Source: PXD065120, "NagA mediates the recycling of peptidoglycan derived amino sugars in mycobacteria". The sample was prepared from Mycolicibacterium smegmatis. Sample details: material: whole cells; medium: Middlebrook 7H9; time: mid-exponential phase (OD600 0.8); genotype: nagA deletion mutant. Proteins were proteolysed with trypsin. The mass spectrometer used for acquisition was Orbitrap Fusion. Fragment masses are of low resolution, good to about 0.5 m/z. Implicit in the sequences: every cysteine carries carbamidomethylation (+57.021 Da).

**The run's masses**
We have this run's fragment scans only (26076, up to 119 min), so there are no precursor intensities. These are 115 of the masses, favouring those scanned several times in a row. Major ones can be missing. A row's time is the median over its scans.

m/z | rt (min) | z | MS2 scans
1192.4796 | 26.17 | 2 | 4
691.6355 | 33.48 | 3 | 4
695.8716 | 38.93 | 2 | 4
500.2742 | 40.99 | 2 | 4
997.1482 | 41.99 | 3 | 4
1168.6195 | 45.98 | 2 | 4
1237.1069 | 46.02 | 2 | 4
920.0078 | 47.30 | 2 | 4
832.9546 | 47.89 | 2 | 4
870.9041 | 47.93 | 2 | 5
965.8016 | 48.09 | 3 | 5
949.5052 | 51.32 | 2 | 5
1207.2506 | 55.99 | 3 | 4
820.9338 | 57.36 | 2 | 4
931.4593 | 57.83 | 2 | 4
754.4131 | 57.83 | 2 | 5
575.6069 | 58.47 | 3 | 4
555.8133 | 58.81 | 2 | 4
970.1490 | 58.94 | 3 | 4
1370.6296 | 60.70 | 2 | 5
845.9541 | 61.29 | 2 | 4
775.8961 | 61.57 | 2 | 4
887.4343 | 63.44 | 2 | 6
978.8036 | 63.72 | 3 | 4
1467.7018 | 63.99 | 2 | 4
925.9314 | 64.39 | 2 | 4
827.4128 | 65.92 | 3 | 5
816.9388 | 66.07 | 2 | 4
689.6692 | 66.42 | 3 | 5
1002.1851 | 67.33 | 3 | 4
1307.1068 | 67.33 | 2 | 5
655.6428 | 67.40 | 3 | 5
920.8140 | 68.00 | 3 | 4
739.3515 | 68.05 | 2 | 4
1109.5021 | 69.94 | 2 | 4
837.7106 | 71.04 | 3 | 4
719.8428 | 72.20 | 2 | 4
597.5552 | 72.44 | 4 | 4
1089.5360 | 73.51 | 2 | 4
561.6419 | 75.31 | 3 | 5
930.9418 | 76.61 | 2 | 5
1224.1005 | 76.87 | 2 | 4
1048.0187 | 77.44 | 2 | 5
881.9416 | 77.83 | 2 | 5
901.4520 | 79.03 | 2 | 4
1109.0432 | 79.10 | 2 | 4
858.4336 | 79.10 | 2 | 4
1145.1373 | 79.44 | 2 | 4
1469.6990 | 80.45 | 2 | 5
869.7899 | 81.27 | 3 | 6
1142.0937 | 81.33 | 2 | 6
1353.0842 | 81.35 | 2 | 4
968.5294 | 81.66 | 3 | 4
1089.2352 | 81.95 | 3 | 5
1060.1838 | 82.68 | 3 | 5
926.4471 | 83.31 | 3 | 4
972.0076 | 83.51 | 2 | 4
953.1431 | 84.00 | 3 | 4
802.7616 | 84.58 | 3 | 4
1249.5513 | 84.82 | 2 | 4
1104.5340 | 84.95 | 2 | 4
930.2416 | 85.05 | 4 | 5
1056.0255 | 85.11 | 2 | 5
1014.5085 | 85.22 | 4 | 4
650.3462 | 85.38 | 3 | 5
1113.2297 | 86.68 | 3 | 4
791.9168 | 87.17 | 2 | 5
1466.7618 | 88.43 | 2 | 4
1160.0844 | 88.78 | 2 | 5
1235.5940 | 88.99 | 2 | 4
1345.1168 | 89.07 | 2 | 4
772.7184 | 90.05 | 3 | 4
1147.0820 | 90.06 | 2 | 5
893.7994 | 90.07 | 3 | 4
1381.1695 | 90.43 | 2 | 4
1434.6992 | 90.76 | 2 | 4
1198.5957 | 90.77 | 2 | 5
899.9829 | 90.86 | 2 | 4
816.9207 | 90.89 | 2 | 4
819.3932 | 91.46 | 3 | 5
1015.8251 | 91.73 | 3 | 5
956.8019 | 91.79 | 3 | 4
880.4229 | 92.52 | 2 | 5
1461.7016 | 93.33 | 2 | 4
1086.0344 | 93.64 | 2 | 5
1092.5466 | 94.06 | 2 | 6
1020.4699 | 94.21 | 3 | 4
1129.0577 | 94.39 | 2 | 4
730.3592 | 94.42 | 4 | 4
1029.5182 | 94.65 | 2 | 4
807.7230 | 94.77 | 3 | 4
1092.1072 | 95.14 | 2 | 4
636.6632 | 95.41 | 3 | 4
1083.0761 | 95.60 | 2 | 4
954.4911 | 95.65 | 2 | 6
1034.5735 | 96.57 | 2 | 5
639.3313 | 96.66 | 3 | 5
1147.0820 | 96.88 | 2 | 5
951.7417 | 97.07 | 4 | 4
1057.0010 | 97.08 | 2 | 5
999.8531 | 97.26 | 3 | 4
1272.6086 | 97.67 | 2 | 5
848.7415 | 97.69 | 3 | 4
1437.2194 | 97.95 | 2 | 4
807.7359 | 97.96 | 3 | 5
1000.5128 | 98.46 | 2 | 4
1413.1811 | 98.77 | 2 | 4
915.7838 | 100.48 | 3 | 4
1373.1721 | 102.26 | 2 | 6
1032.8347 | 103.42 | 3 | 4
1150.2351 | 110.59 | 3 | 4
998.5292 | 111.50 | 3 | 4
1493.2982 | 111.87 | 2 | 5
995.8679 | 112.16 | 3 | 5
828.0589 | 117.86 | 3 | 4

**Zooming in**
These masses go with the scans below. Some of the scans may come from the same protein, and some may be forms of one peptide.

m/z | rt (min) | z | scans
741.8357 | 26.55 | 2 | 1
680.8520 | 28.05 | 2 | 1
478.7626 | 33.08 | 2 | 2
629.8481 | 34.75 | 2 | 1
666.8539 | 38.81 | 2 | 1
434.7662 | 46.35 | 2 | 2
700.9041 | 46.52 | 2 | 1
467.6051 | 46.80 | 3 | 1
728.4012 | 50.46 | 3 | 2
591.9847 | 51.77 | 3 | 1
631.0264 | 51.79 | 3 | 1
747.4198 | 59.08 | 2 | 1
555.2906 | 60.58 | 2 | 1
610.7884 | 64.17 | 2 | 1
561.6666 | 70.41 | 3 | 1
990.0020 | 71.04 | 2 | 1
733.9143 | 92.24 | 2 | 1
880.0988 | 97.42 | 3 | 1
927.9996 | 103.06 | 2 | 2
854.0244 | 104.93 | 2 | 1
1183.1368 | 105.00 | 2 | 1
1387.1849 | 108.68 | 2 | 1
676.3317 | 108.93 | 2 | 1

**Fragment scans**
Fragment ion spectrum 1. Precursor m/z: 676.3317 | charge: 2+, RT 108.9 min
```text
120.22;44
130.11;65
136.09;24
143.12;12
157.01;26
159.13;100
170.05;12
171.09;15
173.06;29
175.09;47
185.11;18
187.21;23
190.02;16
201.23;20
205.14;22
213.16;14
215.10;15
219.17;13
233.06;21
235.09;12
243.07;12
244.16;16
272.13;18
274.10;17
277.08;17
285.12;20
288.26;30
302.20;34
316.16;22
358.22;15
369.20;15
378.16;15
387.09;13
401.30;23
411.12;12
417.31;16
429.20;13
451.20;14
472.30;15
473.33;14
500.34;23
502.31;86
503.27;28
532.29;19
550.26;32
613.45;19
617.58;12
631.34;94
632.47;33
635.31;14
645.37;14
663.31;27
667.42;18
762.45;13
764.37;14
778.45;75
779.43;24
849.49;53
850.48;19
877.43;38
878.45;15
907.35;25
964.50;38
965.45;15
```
Possible peptides:
1) TMFAVLEDIAANG (90%)
Protein: Probable cytosol aminopeptidase (pepA, A0R069)
Peak annotations: 120.22 is immonium F, 173.06 is y2-NH3, 190.02 is y2, 205.14 is a2, 215.10 is b2-H2O, 233.06 is b2, 243.07 is y3-H2O, 244.16 is y3-NH3, 451.20 is b4, 532.29 is b5-H2O, 550.26 is b5, 645.37 is b6-H2O, 663.31 is b6, 667.42 is precursor-H2O++, 907.35 is b8

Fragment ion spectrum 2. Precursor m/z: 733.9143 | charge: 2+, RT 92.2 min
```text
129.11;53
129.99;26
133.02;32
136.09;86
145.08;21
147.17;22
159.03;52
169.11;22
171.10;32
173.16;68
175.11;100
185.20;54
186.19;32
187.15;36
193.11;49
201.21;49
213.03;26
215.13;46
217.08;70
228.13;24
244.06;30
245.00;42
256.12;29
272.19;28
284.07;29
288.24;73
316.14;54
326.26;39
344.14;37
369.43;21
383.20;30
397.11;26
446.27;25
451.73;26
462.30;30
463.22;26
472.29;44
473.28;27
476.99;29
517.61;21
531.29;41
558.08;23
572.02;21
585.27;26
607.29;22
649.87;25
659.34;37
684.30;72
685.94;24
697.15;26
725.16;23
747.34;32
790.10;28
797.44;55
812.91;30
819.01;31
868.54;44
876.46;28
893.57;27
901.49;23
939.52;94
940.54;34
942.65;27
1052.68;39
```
Possible peptides:
1) VDEALAALPDIAIR (99%)
Protein: Restriction endonuclease (MSMEG_3214, A0QX90)
Peak annotations: 175.11 is y1, 187.15 is a2, 215.13 is b2, 288.24 is y2, 316.14 is a3, 344.14 is b3, 397.11 is b4-H2O, 472.29 is y4, 684.30 is y6, 725.16 is precursor-H2O++, 797.44 is y7, 868.54 is y8, 939.52 is y9, 940.54 is y9 iso1, 1052.68 is y10

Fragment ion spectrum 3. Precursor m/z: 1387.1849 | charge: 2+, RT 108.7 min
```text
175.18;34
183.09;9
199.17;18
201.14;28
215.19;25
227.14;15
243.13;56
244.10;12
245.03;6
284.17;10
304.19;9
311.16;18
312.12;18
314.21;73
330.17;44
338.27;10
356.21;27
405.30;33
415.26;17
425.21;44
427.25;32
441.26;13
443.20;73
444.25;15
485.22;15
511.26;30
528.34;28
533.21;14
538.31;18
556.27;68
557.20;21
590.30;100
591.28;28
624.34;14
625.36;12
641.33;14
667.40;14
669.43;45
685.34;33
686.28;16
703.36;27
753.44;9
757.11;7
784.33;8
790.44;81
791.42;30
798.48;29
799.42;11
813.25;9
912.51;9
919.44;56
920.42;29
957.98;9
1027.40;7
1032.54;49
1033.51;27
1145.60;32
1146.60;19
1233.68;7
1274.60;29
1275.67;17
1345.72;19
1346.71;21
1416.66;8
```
Possible peptides:
1) IEAELLELDDESAAELLESIGQTER (99%)
Protein: Ribosome-binding ATPase YchF (ychF, A0R2T0)
Peak annotations: 175.18 is y1, 215.19 is a2, 243.13 is b2, 304.19 is y2, 314.21 is b3, 405.30 is y3, 415.26 is a4, 425.21 is b4-H2O, 443.20 is b4, 444.25 is b4 iso1, 528.34 is a5, 533.21 is y4, 538.31 is b5-H2O, 556.27 is b5, 557.20 is b5 iso1, 590.30 is y5, 591.28 is y5 iso1, 641.33 is a6, 669.43 is b6, 685.34 is y6-H2O, 686.28 is y6-H2O iso1, 703.36 is y6, 790.44 is y7, 791.42 is y7 iso1, 798.48 is b7, 799.42 is b7 iso1, 919.44 is y8, 920.42 is y8 iso1, 1032.54 is y9, 1033.51 is y9 iso1, 1145.60 is y10, 1146.60 is y10 iso1, 1274.60 is y11, 1275.67 is y11 iso1, 1345.72 is y12, 1416.66 is y13

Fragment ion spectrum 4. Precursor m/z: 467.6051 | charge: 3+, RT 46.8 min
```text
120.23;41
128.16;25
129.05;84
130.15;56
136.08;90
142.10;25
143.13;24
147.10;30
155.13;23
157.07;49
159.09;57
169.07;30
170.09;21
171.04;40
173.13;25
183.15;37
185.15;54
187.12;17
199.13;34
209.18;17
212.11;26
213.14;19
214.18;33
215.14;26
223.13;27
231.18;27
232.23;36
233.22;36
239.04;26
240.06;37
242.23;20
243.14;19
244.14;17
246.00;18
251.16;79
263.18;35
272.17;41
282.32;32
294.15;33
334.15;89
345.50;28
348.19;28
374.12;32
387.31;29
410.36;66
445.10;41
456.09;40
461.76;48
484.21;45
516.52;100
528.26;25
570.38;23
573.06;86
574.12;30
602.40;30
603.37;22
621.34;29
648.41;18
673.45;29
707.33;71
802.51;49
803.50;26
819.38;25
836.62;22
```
Possible peptides:
1) QQLVIEVYRPR (99%)
Protein: Uncharacterized protein (MSMEG_4195, A0QZY6)
Peak annotations: 136.08 is immonium Y, 157.07 is y1-H2O, 239.04 is b2-H2O, 272.17 is y2, 410.36 is y6++, 461.76 is precursor-H2O+++, 516.52 is y8++, 573.06 is y9++, 819.38 is y6

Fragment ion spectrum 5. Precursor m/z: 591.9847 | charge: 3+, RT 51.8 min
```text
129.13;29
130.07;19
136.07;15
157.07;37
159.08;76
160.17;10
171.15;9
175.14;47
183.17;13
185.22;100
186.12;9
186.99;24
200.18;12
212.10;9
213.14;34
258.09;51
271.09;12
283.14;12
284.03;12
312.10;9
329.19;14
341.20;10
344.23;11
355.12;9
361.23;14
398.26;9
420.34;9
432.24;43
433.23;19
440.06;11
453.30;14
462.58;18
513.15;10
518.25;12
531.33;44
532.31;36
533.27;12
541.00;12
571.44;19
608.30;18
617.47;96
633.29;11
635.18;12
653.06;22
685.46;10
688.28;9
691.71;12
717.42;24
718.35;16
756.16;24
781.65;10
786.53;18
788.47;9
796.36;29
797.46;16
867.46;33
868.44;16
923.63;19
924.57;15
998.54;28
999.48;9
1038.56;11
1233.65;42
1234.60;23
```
Possible peptides:
1) IVADAAPGGVHTNPWLR (98%)
Protein: Restriction endonuclease (MSMEG_3214, A0QX90)
Peak annotations: 157.07 is y1-H2O, 159.08 is immonium W, 175.14 is y1, 185.22 is a2, 213.14 is b2, 531.33 is y9-H2O++, 571.44 is y4, 617.47 is y11++, 653.06 is y12++, 685.46 is y5, 688.28 is y13++, 781.65 is y15++, 786.53 is y6, 923.63 is y7, 1233.65 is y11, 1234.60 is y11 iso1

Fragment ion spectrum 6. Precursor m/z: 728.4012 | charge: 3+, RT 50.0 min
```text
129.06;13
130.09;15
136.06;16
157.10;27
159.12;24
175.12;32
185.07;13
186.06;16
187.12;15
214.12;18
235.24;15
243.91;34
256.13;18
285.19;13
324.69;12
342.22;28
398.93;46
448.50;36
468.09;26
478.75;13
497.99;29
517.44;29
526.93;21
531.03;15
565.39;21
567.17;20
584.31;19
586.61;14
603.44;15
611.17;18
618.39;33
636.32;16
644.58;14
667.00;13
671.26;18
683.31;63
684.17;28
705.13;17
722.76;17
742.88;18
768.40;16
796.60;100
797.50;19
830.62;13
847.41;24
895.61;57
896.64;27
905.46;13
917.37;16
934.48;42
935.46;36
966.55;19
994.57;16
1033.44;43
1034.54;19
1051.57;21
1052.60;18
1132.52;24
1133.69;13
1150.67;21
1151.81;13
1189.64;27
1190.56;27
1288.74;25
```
Possible peptides:
1) RGVAEAVLVVGVVSNDSNNKR (99%)
Protein: Probable cytosol aminopeptidase (pepA, A0R069)
Peak annotations: 129.06 is a1, 157.10 is y1-H2O or b3++, 175.12 is y1, 214.12 is b2, 285.19 is a3 or y2-H2O, 342.22 is b7++, 398.93 is b8++, 448.50 is b9++, 497.99 is b10++, 517.44 is y9++ or b11-H2O++, 584.31 is b6, 618.39 is y5, 683.31 is b7, 684.17 is b7 iso1, 722.76 is precursor-H2O+++, 796.60 is b8, 797.50 is b8 iso1, 847.41 is y7, 895.61 is b9, 896.64 is b9 iso1, 934.48 is y8, 994.57 is b10, 1033.44 is y9, 1034.54 is y9 iso1, 1051.57 is b11, 1132.52 is y10, 1133.69 is y10 iso1, 1150.67 is b12, 1151.81 is b12 iso1, 1189.64 is y11, 1288.74 is y12

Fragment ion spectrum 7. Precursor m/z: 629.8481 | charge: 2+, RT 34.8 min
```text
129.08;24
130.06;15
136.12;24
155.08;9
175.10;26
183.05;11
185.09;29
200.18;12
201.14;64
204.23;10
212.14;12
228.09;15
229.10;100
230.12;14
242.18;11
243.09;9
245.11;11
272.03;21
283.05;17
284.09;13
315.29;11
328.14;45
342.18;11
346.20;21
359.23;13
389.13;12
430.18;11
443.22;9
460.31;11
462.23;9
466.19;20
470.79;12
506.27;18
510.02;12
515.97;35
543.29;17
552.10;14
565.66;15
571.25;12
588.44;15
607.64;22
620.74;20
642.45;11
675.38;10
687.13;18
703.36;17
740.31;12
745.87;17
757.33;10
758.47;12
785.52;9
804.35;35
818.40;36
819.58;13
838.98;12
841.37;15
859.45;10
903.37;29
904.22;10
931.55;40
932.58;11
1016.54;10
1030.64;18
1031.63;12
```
Possible peptides:
1) VEVLDDKALEK (98%)
Protein: Probable cytosol aminopeptidase (pepA, A0R069)
Peak annotations: 129.08 is y1-H2O, 201.14 is a2, 229.10 is b2, 328.14 is b3, 389.13 is y3, 443.22 is y4-NH3, 460.31 is y4, 515.97 is y9++, 588.44 is y5, 620.74 is precursor-H2O++, 703.36 is y6, 818.40 is y7, 819.58 is y7 iso1, 931.55 is y8, 932.58 is y8 iso1, 1030.64 is y9, 1031.63 is y9 iso1

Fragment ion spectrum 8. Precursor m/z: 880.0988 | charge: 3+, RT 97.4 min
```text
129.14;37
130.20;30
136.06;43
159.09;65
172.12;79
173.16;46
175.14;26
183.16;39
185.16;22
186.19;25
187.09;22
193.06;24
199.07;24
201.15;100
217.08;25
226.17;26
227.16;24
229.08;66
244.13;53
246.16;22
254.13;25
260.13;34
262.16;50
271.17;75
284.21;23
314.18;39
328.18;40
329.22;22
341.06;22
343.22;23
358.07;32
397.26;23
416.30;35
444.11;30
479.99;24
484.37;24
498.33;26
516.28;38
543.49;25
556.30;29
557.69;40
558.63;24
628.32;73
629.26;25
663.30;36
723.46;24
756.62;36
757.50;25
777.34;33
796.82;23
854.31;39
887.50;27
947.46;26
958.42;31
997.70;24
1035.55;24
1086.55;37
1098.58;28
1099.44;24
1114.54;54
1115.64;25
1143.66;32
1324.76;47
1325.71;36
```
Possible peptides:
1) LSQDVGENGWPMPLPEELRDDLK (90%)
Protein: Probable cytosol aminopeptidase (pepA, A0R069)
Peak annotations: 129.14 is y1-H2O, 159.09 is immonium W, 183.16 is b2-H2O, 201.15 is b2, 260.13 is y2, 444.11 is b4, 663.30 is y11++, 777.34 is y13++, 1086.55 is b10, 1114.54 is y9, 1115.64 is y9 iso1, 1324.76 is y11, 1325.71 is y11 iso1

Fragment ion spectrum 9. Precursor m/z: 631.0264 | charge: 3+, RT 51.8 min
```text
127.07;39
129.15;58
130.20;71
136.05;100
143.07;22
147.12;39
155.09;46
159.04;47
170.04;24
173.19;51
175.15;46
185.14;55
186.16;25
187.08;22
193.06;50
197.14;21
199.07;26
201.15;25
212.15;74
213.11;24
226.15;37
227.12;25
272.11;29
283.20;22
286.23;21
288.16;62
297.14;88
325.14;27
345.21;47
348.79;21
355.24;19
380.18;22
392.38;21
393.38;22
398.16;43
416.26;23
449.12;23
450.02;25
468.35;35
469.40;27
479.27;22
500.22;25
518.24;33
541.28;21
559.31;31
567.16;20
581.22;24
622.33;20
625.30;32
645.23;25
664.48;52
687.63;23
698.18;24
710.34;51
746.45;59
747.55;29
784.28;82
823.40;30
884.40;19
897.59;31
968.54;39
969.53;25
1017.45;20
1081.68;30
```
Possible peptides:
1) GPGLTAITVLAHDTKAPTK (99%)
Protein: Probable cytosol aminopeptidase (pepA, A0R069)
Peak annotations: 127.07 is a2, 129.15 is y1-H2O, 147.12 is y1, 155.09 is b2, 173.19 is y3++, 212.15 is b3, 325.14 is b4, 345.21 is y3, 416.26 is y4, 479.27 is b6-H2O, 541.28 is y10++, 625.30 is precursor-H2O+++, 698.18 is y13++, 784.28 is y15++, 897.59 is y8, 968.54 is y9, 969.53 is y9 iso1, 1081.68 is y10

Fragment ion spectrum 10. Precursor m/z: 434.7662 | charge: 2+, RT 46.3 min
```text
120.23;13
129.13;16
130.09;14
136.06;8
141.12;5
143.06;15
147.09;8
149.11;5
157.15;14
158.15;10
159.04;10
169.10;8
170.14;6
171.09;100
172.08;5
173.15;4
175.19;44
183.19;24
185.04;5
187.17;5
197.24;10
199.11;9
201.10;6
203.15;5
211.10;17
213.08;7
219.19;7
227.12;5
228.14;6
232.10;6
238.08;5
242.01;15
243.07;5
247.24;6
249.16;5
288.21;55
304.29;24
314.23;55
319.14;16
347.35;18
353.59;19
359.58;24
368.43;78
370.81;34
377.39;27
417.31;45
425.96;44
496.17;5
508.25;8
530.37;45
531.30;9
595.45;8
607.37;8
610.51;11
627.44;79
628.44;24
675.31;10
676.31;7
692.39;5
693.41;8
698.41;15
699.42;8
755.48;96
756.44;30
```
Possible peptides:
1) IGAPLELR (99%)
Protein: Homoserine dehydrogenase (MSMEG_4957, A0R221)
Peak annotations: 143.06 is a2, 157.15 is y1-H2O, 171.09 is b2, 175.19 is y1, 288.21 is y2, 314.23 is y5++, 417.31 is y3, 425.96 is precursor-H2O++, 530.37 is y4, 531.30 is y4 iso1, 627.44 is y5, 628.44 is y5 iso1, 698.41 is y6, 699.42 is y6 iso1, 755.48 is y7, 756.44 is y7 iso1

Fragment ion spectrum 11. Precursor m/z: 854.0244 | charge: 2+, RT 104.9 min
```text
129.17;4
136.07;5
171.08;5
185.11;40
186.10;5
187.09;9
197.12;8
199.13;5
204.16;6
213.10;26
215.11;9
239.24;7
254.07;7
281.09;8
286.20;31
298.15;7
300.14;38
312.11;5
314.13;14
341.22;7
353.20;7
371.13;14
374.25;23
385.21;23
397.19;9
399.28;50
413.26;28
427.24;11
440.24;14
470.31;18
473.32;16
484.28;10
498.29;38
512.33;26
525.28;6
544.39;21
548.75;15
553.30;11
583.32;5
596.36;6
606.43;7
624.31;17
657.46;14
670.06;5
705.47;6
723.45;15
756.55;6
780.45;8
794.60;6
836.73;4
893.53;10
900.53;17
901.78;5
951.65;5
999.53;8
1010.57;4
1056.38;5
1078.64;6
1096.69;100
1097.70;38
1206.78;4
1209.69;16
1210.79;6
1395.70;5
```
Possible peptides:
1) LVVDALPVGSVLAVGLGK (99%)
Protein: Probable cytosol aminopeptidase (pepA, A0R069)
Peak annotations: 129.17 is y1-H2O, 185.11 is a2, 187.09 is y2-NH3, 204.16 is y2, 213.10 is b2, 300.14 is y3-NH3, 312.11 is b3, 374.25 is y4, 399.28 is a4, 413.26 is y9-H2O++, 427.24 is b4, 470.31 is a5, 473.32 is y5, 498.29 is b5, 544.39 is y6, 548.75 is y12++, 583.32 is a6, 596.36 is y13-H2O++, 657.46 is y7, 756.55 is y8, 900.53 is y10, 951.65 is b10, 999.53 is y11, 1078.64 is y12-H2O, 1096.69 is y12, 1097.70 is y12 iso1, 1206.78 is a13, 1209.69 is y13, 1210.79 is y13 iso1, 1395.70 is y15

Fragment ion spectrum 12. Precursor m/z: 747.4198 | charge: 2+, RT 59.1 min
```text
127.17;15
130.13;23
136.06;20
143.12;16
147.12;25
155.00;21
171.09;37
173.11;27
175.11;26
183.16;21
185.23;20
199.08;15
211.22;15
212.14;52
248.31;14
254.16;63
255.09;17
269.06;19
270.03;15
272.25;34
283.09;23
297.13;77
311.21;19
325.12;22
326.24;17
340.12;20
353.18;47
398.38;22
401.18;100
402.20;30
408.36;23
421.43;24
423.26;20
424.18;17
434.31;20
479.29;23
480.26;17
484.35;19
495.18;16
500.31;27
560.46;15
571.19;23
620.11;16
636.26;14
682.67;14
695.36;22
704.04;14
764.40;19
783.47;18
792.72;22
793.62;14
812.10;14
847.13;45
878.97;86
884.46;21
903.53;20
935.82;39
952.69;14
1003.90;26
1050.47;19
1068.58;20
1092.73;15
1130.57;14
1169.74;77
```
Against scan 9, the neutral mass is about 397.23 Da lighter. Recurring here: that scan's b2, b3, b4 and y1. Shifted by that mass: scan 9's y8 to 500.31 (y4 here), y9 to 571.19 (y5 here).
Possible peptides:
1) GPGLTAITVLAHDTK (99%)
Protein: Probable cytosol aminopeptidase (pepA, A0R069)
Peak annotations: 127.17 is a2, 130.13 is y1-NH3, 147.12 is y1, 155.00 is b2, 212.14 is b3, 248.31 is y2, 297.13 is a4, 325.12 is b4, 479.29 is b6-H2O, 500.31 is y4, 571.19 is y5, 783.47 is y7, 884.46 is y8, 1068.58 is y10, 1169.74 is y11

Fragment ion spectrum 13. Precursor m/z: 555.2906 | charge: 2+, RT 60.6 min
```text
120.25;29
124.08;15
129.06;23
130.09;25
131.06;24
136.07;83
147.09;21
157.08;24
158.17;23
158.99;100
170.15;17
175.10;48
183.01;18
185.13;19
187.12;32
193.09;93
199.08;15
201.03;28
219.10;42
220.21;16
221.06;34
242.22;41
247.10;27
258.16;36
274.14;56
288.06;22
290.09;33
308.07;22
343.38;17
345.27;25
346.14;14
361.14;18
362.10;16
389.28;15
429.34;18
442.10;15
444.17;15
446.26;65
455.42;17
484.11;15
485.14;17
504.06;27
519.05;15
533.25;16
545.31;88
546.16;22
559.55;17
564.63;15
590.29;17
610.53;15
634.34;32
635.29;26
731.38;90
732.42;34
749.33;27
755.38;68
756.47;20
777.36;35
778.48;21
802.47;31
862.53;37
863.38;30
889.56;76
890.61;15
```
Possible peptides:
1) GYSAWVTGIR (99%)
Protein: Adenosine 5'-phosphosulfate reductase (cysH, A0R0W2)
Peak annotations: 136.07 is immonium Y, 157.08 is y1-H2O, 158.99 is immonium W, 175.10 is y1, 193.09 is a2, 221.06 is b2, 288.06 is y2, 290.09 is b3-H2O, 308.07 is b3, 345.27 is y3, 361.14 is b4-H2O, 446.26 is y4, 545.31 is y5, 546.16 is y5 iso1, 731.38 is y6, 732.42 is y6 iso1, 802.47 is y7, 889.56 is y8, 890.61 is y8 iso1

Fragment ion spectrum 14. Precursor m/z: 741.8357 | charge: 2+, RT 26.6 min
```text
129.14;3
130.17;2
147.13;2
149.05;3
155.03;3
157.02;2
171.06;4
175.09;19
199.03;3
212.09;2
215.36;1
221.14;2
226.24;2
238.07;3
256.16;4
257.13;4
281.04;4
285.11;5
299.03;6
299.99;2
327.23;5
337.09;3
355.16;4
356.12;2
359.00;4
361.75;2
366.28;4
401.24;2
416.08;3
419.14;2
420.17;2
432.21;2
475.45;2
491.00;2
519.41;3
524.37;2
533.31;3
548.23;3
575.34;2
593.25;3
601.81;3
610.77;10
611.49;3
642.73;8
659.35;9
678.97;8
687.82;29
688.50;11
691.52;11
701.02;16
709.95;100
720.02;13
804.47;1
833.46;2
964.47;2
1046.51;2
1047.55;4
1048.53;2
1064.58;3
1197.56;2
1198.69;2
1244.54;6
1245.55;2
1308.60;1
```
Possible peptides:
1) TPGVM[Oxidation]GSDEFRDR (90%)
Protein: Probable cytosol aminopeptidase (pepA, A0R069)
Peak annotations: 171.06 is a2, 175.09 is y1, 199.03 is b2, 238.07 is b3-H2O, 256.16 is b3, 327.23 is a4, 337.09 is b4-H2O, 355.16 is b4, 575.34 is y4-H2O, 593.25 is y4, 642.73 is y11++, 691.52 is y12++, 1308.60 is b12

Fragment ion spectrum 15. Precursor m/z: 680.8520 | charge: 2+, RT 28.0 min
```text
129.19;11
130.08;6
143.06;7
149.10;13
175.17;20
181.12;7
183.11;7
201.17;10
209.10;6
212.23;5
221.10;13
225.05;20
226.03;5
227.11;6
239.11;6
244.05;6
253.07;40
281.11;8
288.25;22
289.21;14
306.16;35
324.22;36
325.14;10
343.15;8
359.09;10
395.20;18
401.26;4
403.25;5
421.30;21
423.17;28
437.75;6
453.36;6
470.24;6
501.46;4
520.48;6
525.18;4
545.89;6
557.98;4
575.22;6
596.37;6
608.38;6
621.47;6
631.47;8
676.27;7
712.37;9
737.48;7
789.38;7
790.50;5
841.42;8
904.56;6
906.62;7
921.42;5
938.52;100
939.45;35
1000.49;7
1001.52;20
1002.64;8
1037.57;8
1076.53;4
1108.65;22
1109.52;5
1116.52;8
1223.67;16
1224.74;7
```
Possible peptides:
1) HDAVPEQLQPAR (99%)
Protein: Restriction endonuclease (MSMEG_3214, A0QX90)
Peak annotations: 175.17 is y1, 225.05 is a2, 253.07 is b2, 306.16 is b3-H2O, 324.22 is b3, 343.15 is y3, 395.20 is a4, 421.30 is y7++, 423.17 is b4, 453.36 is y4-H2O, 712.37 is y6, 841.42 is y7, 921.42 is y8-NH3, 938.52 is y8, 939.45 is y8 iso1, 1000.49 is b9-H2O, 1001.52 is b9-NH3, 1002.64 is b9-NH3 iso1, 1037.57 is y9, 1108.65 is y10, 1109.52 is y10 iso1, 1223.67 is y11, 1224.74 is y11 iso1

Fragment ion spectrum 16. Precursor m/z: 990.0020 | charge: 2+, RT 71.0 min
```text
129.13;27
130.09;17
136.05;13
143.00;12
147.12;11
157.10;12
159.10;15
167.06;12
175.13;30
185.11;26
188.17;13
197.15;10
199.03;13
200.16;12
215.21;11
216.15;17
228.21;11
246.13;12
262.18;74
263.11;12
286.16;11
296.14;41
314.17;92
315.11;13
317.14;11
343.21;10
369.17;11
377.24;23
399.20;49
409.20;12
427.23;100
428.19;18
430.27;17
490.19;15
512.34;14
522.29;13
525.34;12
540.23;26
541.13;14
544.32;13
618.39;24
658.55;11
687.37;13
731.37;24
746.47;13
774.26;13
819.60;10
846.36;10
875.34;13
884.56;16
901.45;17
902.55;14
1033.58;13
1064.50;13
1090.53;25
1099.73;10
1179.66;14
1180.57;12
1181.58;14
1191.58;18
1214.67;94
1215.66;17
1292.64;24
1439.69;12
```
Possible peptides:
1) PSEIIFTTGGTESDNLAVK (99%)
Protein: cysteine desulfurase (iscS, I7FZU0)
Peak annotations: 129.13 is y1-H2O, 147.12 is y1, 157.10 is a2, 167.06 is b2-H2O, 185.11 is b2, 228.21 is y2-H2O, 246.13 is y2, 286.16 is a3, 296.14 is b3-H2O, 314.17 is b3, 317.14 is y3, 399.20 is a4, 409.20 is b4-H2O, 427.23 is b4, 428.19 is b4 iso1, 430.27 is y4, 512.34 is a5, 522.29 is b5-H2O, 540.23 is b5, 544.32 is y5, 687.37 is b6, 746.47 is y7, 875.34 is y8, 1033.58 is y10, 1090.53 is y11, 1191.58 is y12, 1292.64 is y13, 1439.69 is y14

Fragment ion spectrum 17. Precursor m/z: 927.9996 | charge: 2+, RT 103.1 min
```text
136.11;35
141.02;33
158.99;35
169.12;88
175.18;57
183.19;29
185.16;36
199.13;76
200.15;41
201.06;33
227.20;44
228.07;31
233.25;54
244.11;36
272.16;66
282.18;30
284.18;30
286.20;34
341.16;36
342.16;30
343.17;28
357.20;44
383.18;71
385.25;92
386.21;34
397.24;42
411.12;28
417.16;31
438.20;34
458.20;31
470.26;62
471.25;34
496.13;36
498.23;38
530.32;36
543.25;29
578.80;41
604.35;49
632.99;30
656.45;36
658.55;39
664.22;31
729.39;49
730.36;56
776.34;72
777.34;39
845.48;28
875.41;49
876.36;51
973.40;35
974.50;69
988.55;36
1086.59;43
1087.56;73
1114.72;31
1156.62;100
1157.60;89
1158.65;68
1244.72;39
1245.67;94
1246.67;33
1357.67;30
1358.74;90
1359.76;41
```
Possible peptides:
1) LIDGVLSAIEDAQLNGAR (99%)
Protein: cysteine desulfurase (iscS, I7FZU0)
Peak annotations: 175.18 is y1, 199.13 is a2, 227.20 is b2, 417.16 is y4, 498.23 is b5, 530.32 is y5, 729.39 is y7, 973.40 is y9, 1086.59 is y10, 1157.60 is y11, 1158.65 is y11 iso1, 1244.72 is y12, 1357.67 is y13

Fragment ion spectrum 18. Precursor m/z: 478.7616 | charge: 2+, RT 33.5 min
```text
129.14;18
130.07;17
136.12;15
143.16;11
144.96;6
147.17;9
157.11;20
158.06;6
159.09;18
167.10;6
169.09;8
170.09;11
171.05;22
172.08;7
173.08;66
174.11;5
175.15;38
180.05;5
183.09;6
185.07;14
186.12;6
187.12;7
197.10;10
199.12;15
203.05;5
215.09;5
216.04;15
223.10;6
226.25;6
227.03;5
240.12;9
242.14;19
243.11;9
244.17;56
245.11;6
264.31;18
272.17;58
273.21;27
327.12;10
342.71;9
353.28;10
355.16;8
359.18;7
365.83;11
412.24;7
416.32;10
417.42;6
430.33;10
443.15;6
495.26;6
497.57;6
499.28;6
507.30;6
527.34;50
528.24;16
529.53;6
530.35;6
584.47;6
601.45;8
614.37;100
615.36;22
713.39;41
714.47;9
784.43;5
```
Possible peptides:
1) DGAVSPAALR (99%)
Protein: cysteine desulfurase (iscS, I7FZU0)
Peak annotations: 157.11 is y1-H2O, 173.08 is b2, 175.15 is y1, 216.04 is a3, 226.25 is b3-H2O, 244.17 is b3, 264.31 is y5++, 359.18 is y3, 430.33 is y4, 499.28 is a6, 527.34 is y5, 528.24 is y5 iso1, 614.37 is y6, 615.36 is y6 iso1, 713.39 is y7, 714.47 is y7 iso1, 784.43 is y8

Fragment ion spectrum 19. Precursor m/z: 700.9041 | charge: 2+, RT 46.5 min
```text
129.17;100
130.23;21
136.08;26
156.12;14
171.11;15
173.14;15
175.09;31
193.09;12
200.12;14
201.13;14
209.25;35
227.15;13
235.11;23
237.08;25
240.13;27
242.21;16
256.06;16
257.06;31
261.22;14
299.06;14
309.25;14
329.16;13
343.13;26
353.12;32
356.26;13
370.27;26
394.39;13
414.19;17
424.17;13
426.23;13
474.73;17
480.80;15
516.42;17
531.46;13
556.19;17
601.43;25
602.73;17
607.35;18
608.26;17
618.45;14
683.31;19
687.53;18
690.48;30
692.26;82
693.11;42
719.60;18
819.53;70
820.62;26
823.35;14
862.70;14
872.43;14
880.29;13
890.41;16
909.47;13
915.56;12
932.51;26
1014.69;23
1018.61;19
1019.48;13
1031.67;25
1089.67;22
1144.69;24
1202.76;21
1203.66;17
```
Possible peptides:
1) QQLVIEVYRPR (99%)
Protein: Uncharacterized protein (MSMEG_4195, A0QZY6)
Peak annotations: 136.08 is immonium Y, 175.09 is y1, 240.13 is b2-NH3, 257.06 is b2, 353.12 is b3-NH3, 370.27 is b3, 516.42 is y8++, 690.48 is y5, 692.26 is precursor-H2O++, 819.53 is y6, 820.62 is y6 iso1, 915.56 is y7-NH3, 932.51 is y7, 1031.67 is y8, 1144.69 is y9

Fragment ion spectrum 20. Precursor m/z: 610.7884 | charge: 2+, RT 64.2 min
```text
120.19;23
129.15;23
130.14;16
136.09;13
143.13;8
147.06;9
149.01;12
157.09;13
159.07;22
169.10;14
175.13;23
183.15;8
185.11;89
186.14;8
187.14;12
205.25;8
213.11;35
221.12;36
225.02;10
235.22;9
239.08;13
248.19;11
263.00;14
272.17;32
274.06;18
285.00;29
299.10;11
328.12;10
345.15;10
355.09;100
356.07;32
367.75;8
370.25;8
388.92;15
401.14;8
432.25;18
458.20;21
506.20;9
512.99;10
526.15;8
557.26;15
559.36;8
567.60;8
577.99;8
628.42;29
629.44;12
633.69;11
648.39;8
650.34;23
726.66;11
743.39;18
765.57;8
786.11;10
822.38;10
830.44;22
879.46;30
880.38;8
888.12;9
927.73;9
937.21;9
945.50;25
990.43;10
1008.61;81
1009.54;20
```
Possible peptides:
1) AGFDSDAVWPR (99%)
Protein: Restriction endonuclease (MSMEG_3214, A0QX90)
Peak annotations: 120.19 is immonium F, 129.15 is b2, 157.09 is y1-H2O, 159.07 is immonium W, 175.13 is y1, 248.19 is a3, 272.17 is y2, 458.20 is y3, 557.26 is y4, 628.42 is y5, 629.44 is y5 iso1, 743.39 is y6, 830.44 is y7, 945.50 is y8

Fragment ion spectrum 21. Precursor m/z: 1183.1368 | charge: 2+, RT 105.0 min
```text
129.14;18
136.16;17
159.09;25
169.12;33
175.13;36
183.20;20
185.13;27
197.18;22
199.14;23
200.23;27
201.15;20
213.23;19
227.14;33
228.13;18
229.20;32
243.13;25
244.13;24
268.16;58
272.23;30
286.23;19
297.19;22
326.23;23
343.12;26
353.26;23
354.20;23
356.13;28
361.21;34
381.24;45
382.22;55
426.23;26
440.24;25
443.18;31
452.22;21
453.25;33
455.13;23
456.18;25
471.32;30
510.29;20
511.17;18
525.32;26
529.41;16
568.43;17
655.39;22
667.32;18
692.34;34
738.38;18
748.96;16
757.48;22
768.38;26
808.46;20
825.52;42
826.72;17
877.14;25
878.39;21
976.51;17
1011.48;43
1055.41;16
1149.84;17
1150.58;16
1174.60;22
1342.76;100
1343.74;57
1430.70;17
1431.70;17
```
Possible peptides:
1) EVGGGAPVAIATPAYWGPAALGALR (99%)
Protein: Molecular chaperone (MSMEG_0692, A0QQB2)
Peak annotations: 136.16 is immonium Y, 159.09 is immonium W, 175.13 is y1, 229.20 is b2, 268.16 is b3-H2O, 286.23 is b3, 343.12 is b4, 382.22 is b5-H2O, 443.18 is a6, 453.25 is b6-H2O, 471.32 is b6, 529.41 is y5, 568.43 is b7, 667.32 is b8, 738.38 is b9, 768.38 is y8, 808.46 is y9-NH3, 825.52 is y9, 1011.48 is y10, 1342.76 is y13, 1343.74 is y13 iso1

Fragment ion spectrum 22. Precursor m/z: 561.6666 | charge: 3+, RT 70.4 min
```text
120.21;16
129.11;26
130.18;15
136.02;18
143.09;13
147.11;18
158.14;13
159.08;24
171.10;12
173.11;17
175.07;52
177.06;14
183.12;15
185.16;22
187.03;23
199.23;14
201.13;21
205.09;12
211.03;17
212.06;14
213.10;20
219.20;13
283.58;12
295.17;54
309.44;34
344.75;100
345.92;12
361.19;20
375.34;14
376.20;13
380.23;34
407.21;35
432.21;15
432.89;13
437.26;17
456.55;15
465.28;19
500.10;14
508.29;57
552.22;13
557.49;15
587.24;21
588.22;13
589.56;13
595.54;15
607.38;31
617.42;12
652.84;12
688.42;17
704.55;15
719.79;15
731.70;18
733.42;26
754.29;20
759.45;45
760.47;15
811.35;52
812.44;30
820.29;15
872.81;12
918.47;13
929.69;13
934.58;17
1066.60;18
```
Possible peptides:
1) LRHPLAALGFVYGLR (99%)
Protein: Restriction endonuclease (MSMEG_3214, A0QX90)
Peak annotations: 136.02 is immonium Y, 173.11 is y3++, 175.07 is y1, 309.44 is b5++, 344.75 is b6++, 380.23 is b7++, 407.21 is b3, 437.26 is b8++, 465.28 is b9++, 508.29 is y4, 607.38 is y5, 617.42 is b5, 688.42 is b6, 754.29 is y6, 759.45 is b7, 760.47 is b7 iso1, 811.35 is y7, 812.44 is y7 iso1, 1066.60 is y10

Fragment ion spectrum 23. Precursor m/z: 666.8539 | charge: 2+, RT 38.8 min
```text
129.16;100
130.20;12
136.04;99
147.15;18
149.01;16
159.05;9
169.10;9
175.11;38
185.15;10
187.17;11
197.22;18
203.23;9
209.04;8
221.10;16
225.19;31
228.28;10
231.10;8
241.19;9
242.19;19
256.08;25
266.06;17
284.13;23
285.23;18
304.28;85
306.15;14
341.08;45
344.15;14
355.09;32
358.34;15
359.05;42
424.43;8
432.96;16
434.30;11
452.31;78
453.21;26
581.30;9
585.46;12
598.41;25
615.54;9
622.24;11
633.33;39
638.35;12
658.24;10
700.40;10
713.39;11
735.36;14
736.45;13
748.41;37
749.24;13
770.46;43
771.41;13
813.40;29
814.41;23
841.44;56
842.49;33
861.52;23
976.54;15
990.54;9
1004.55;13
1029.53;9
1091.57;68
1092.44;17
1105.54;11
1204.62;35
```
Possible peptides:
1) KLTEIDLTDER (99%)
Protein: Uncharacterized protein (MSMEG_4195, A0QZY6)
Peak annotations: 175.11 is y1, 225.19 is b2-NH3, 242.19 is b2, 304.28 is y2, 585.46 is b5, 633.33 is y5, 700.40 is b6, 748.41 is y6, 749.24 is y6 iso1, 813.40 is b7, 861.52 is y7, 990.54 is y8, 1029.53 is b9, 1091.57 is y9, 1092.44 is y9 iso1, 1204.62 is y10

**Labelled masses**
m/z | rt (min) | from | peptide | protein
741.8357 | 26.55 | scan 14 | TPGVM[Oxidation]GSDEFRDR | pepA
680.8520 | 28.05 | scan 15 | HDAVPEQLQPAR | Restriction endonuclease (A0QX90)
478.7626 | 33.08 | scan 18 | DGAVSPAALR | iscS
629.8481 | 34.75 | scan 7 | VEVLDDKALEK | pepA
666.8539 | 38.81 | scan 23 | KLTEIDLTDER | Uncharacterized protein (A0QZY6)
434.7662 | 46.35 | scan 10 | IGAPLELR | Homoserine dehydrogenase (A0R221)
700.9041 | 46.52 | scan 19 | QQLVIEVYRPR | Uncharacterized protein (A0QZY6)
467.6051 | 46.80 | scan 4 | QQLVIEVYRPR | Uncharacterized protein (A0QZY6)
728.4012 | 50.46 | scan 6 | RGVAEAVLVVGVVSNDSNNKR | pepA
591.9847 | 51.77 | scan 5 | IVADAAPGGVHTNPWLR | Restriction endonuclease (A0QX90)
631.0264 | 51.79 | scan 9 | GPGLTAITVLAHDTKAPTK | pepA
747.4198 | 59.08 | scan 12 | GPGLTAITVLAHDTK | pepA
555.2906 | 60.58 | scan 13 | GYSAWVTGIR | cysH
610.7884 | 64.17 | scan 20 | AGFDSDAVWPR | Restriction endonuclease (A0QX90)
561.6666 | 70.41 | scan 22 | LRHPLAALGFVYGLR | Restriction endonuclease (A0QX90)
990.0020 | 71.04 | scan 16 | PSEIIFTTGGTESDNLAVK | iscS
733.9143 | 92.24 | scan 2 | VDEALAALPDIAIR | Restriction endonuclease (A0QX90)
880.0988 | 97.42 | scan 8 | LSQDVGENGWPMPLPEELRDDLK | pepA
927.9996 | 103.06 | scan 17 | LIDGVLSAIEDAQLNGAR | iscS
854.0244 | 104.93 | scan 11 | LVVDALPVGSVLAVGLGK | pepA
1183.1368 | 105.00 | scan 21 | EVGGGAPVAIATPAYWGPAALGALR | Molecular chaperone (A0QQB2)
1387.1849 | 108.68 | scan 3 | IEAELLELDDESAAELLESIGQTER | ychF
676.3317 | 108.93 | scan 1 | TMFAVLEDIAANG | pepA

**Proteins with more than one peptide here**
- Scans 1, 6, 7, 8, 9, 11, 12 and 14: 8 peptides of Probable cytosol aminopeptidase (pepA, A0R069). These scans cover residues 23-43, 86-103, 169-187, 234-244, 405-417, 421-443 and 507-519 of its 519 residues.
- Scans 2, 5, 15, 20 and 22: 5 peptides of Restriction endonuclease (MSMEG_3214, A0QX90). These scans cover residues 18-34, 82-92, 189-203 and 274-299 of its 330 residues.
- Scans 4, 19 and 23: 2 peptides of Uncharacterized protein (MSMEG_4195, A0QZY6). These scans cover residues 44-54 and 72-82 of its 101 residues.
- Scans 16, 17 and 18: 3 peptides of cysteine desulfurase (iscS, I7FZU0). These scans cover residues 68-86, 135-144 and 284-301 of its 404 residues.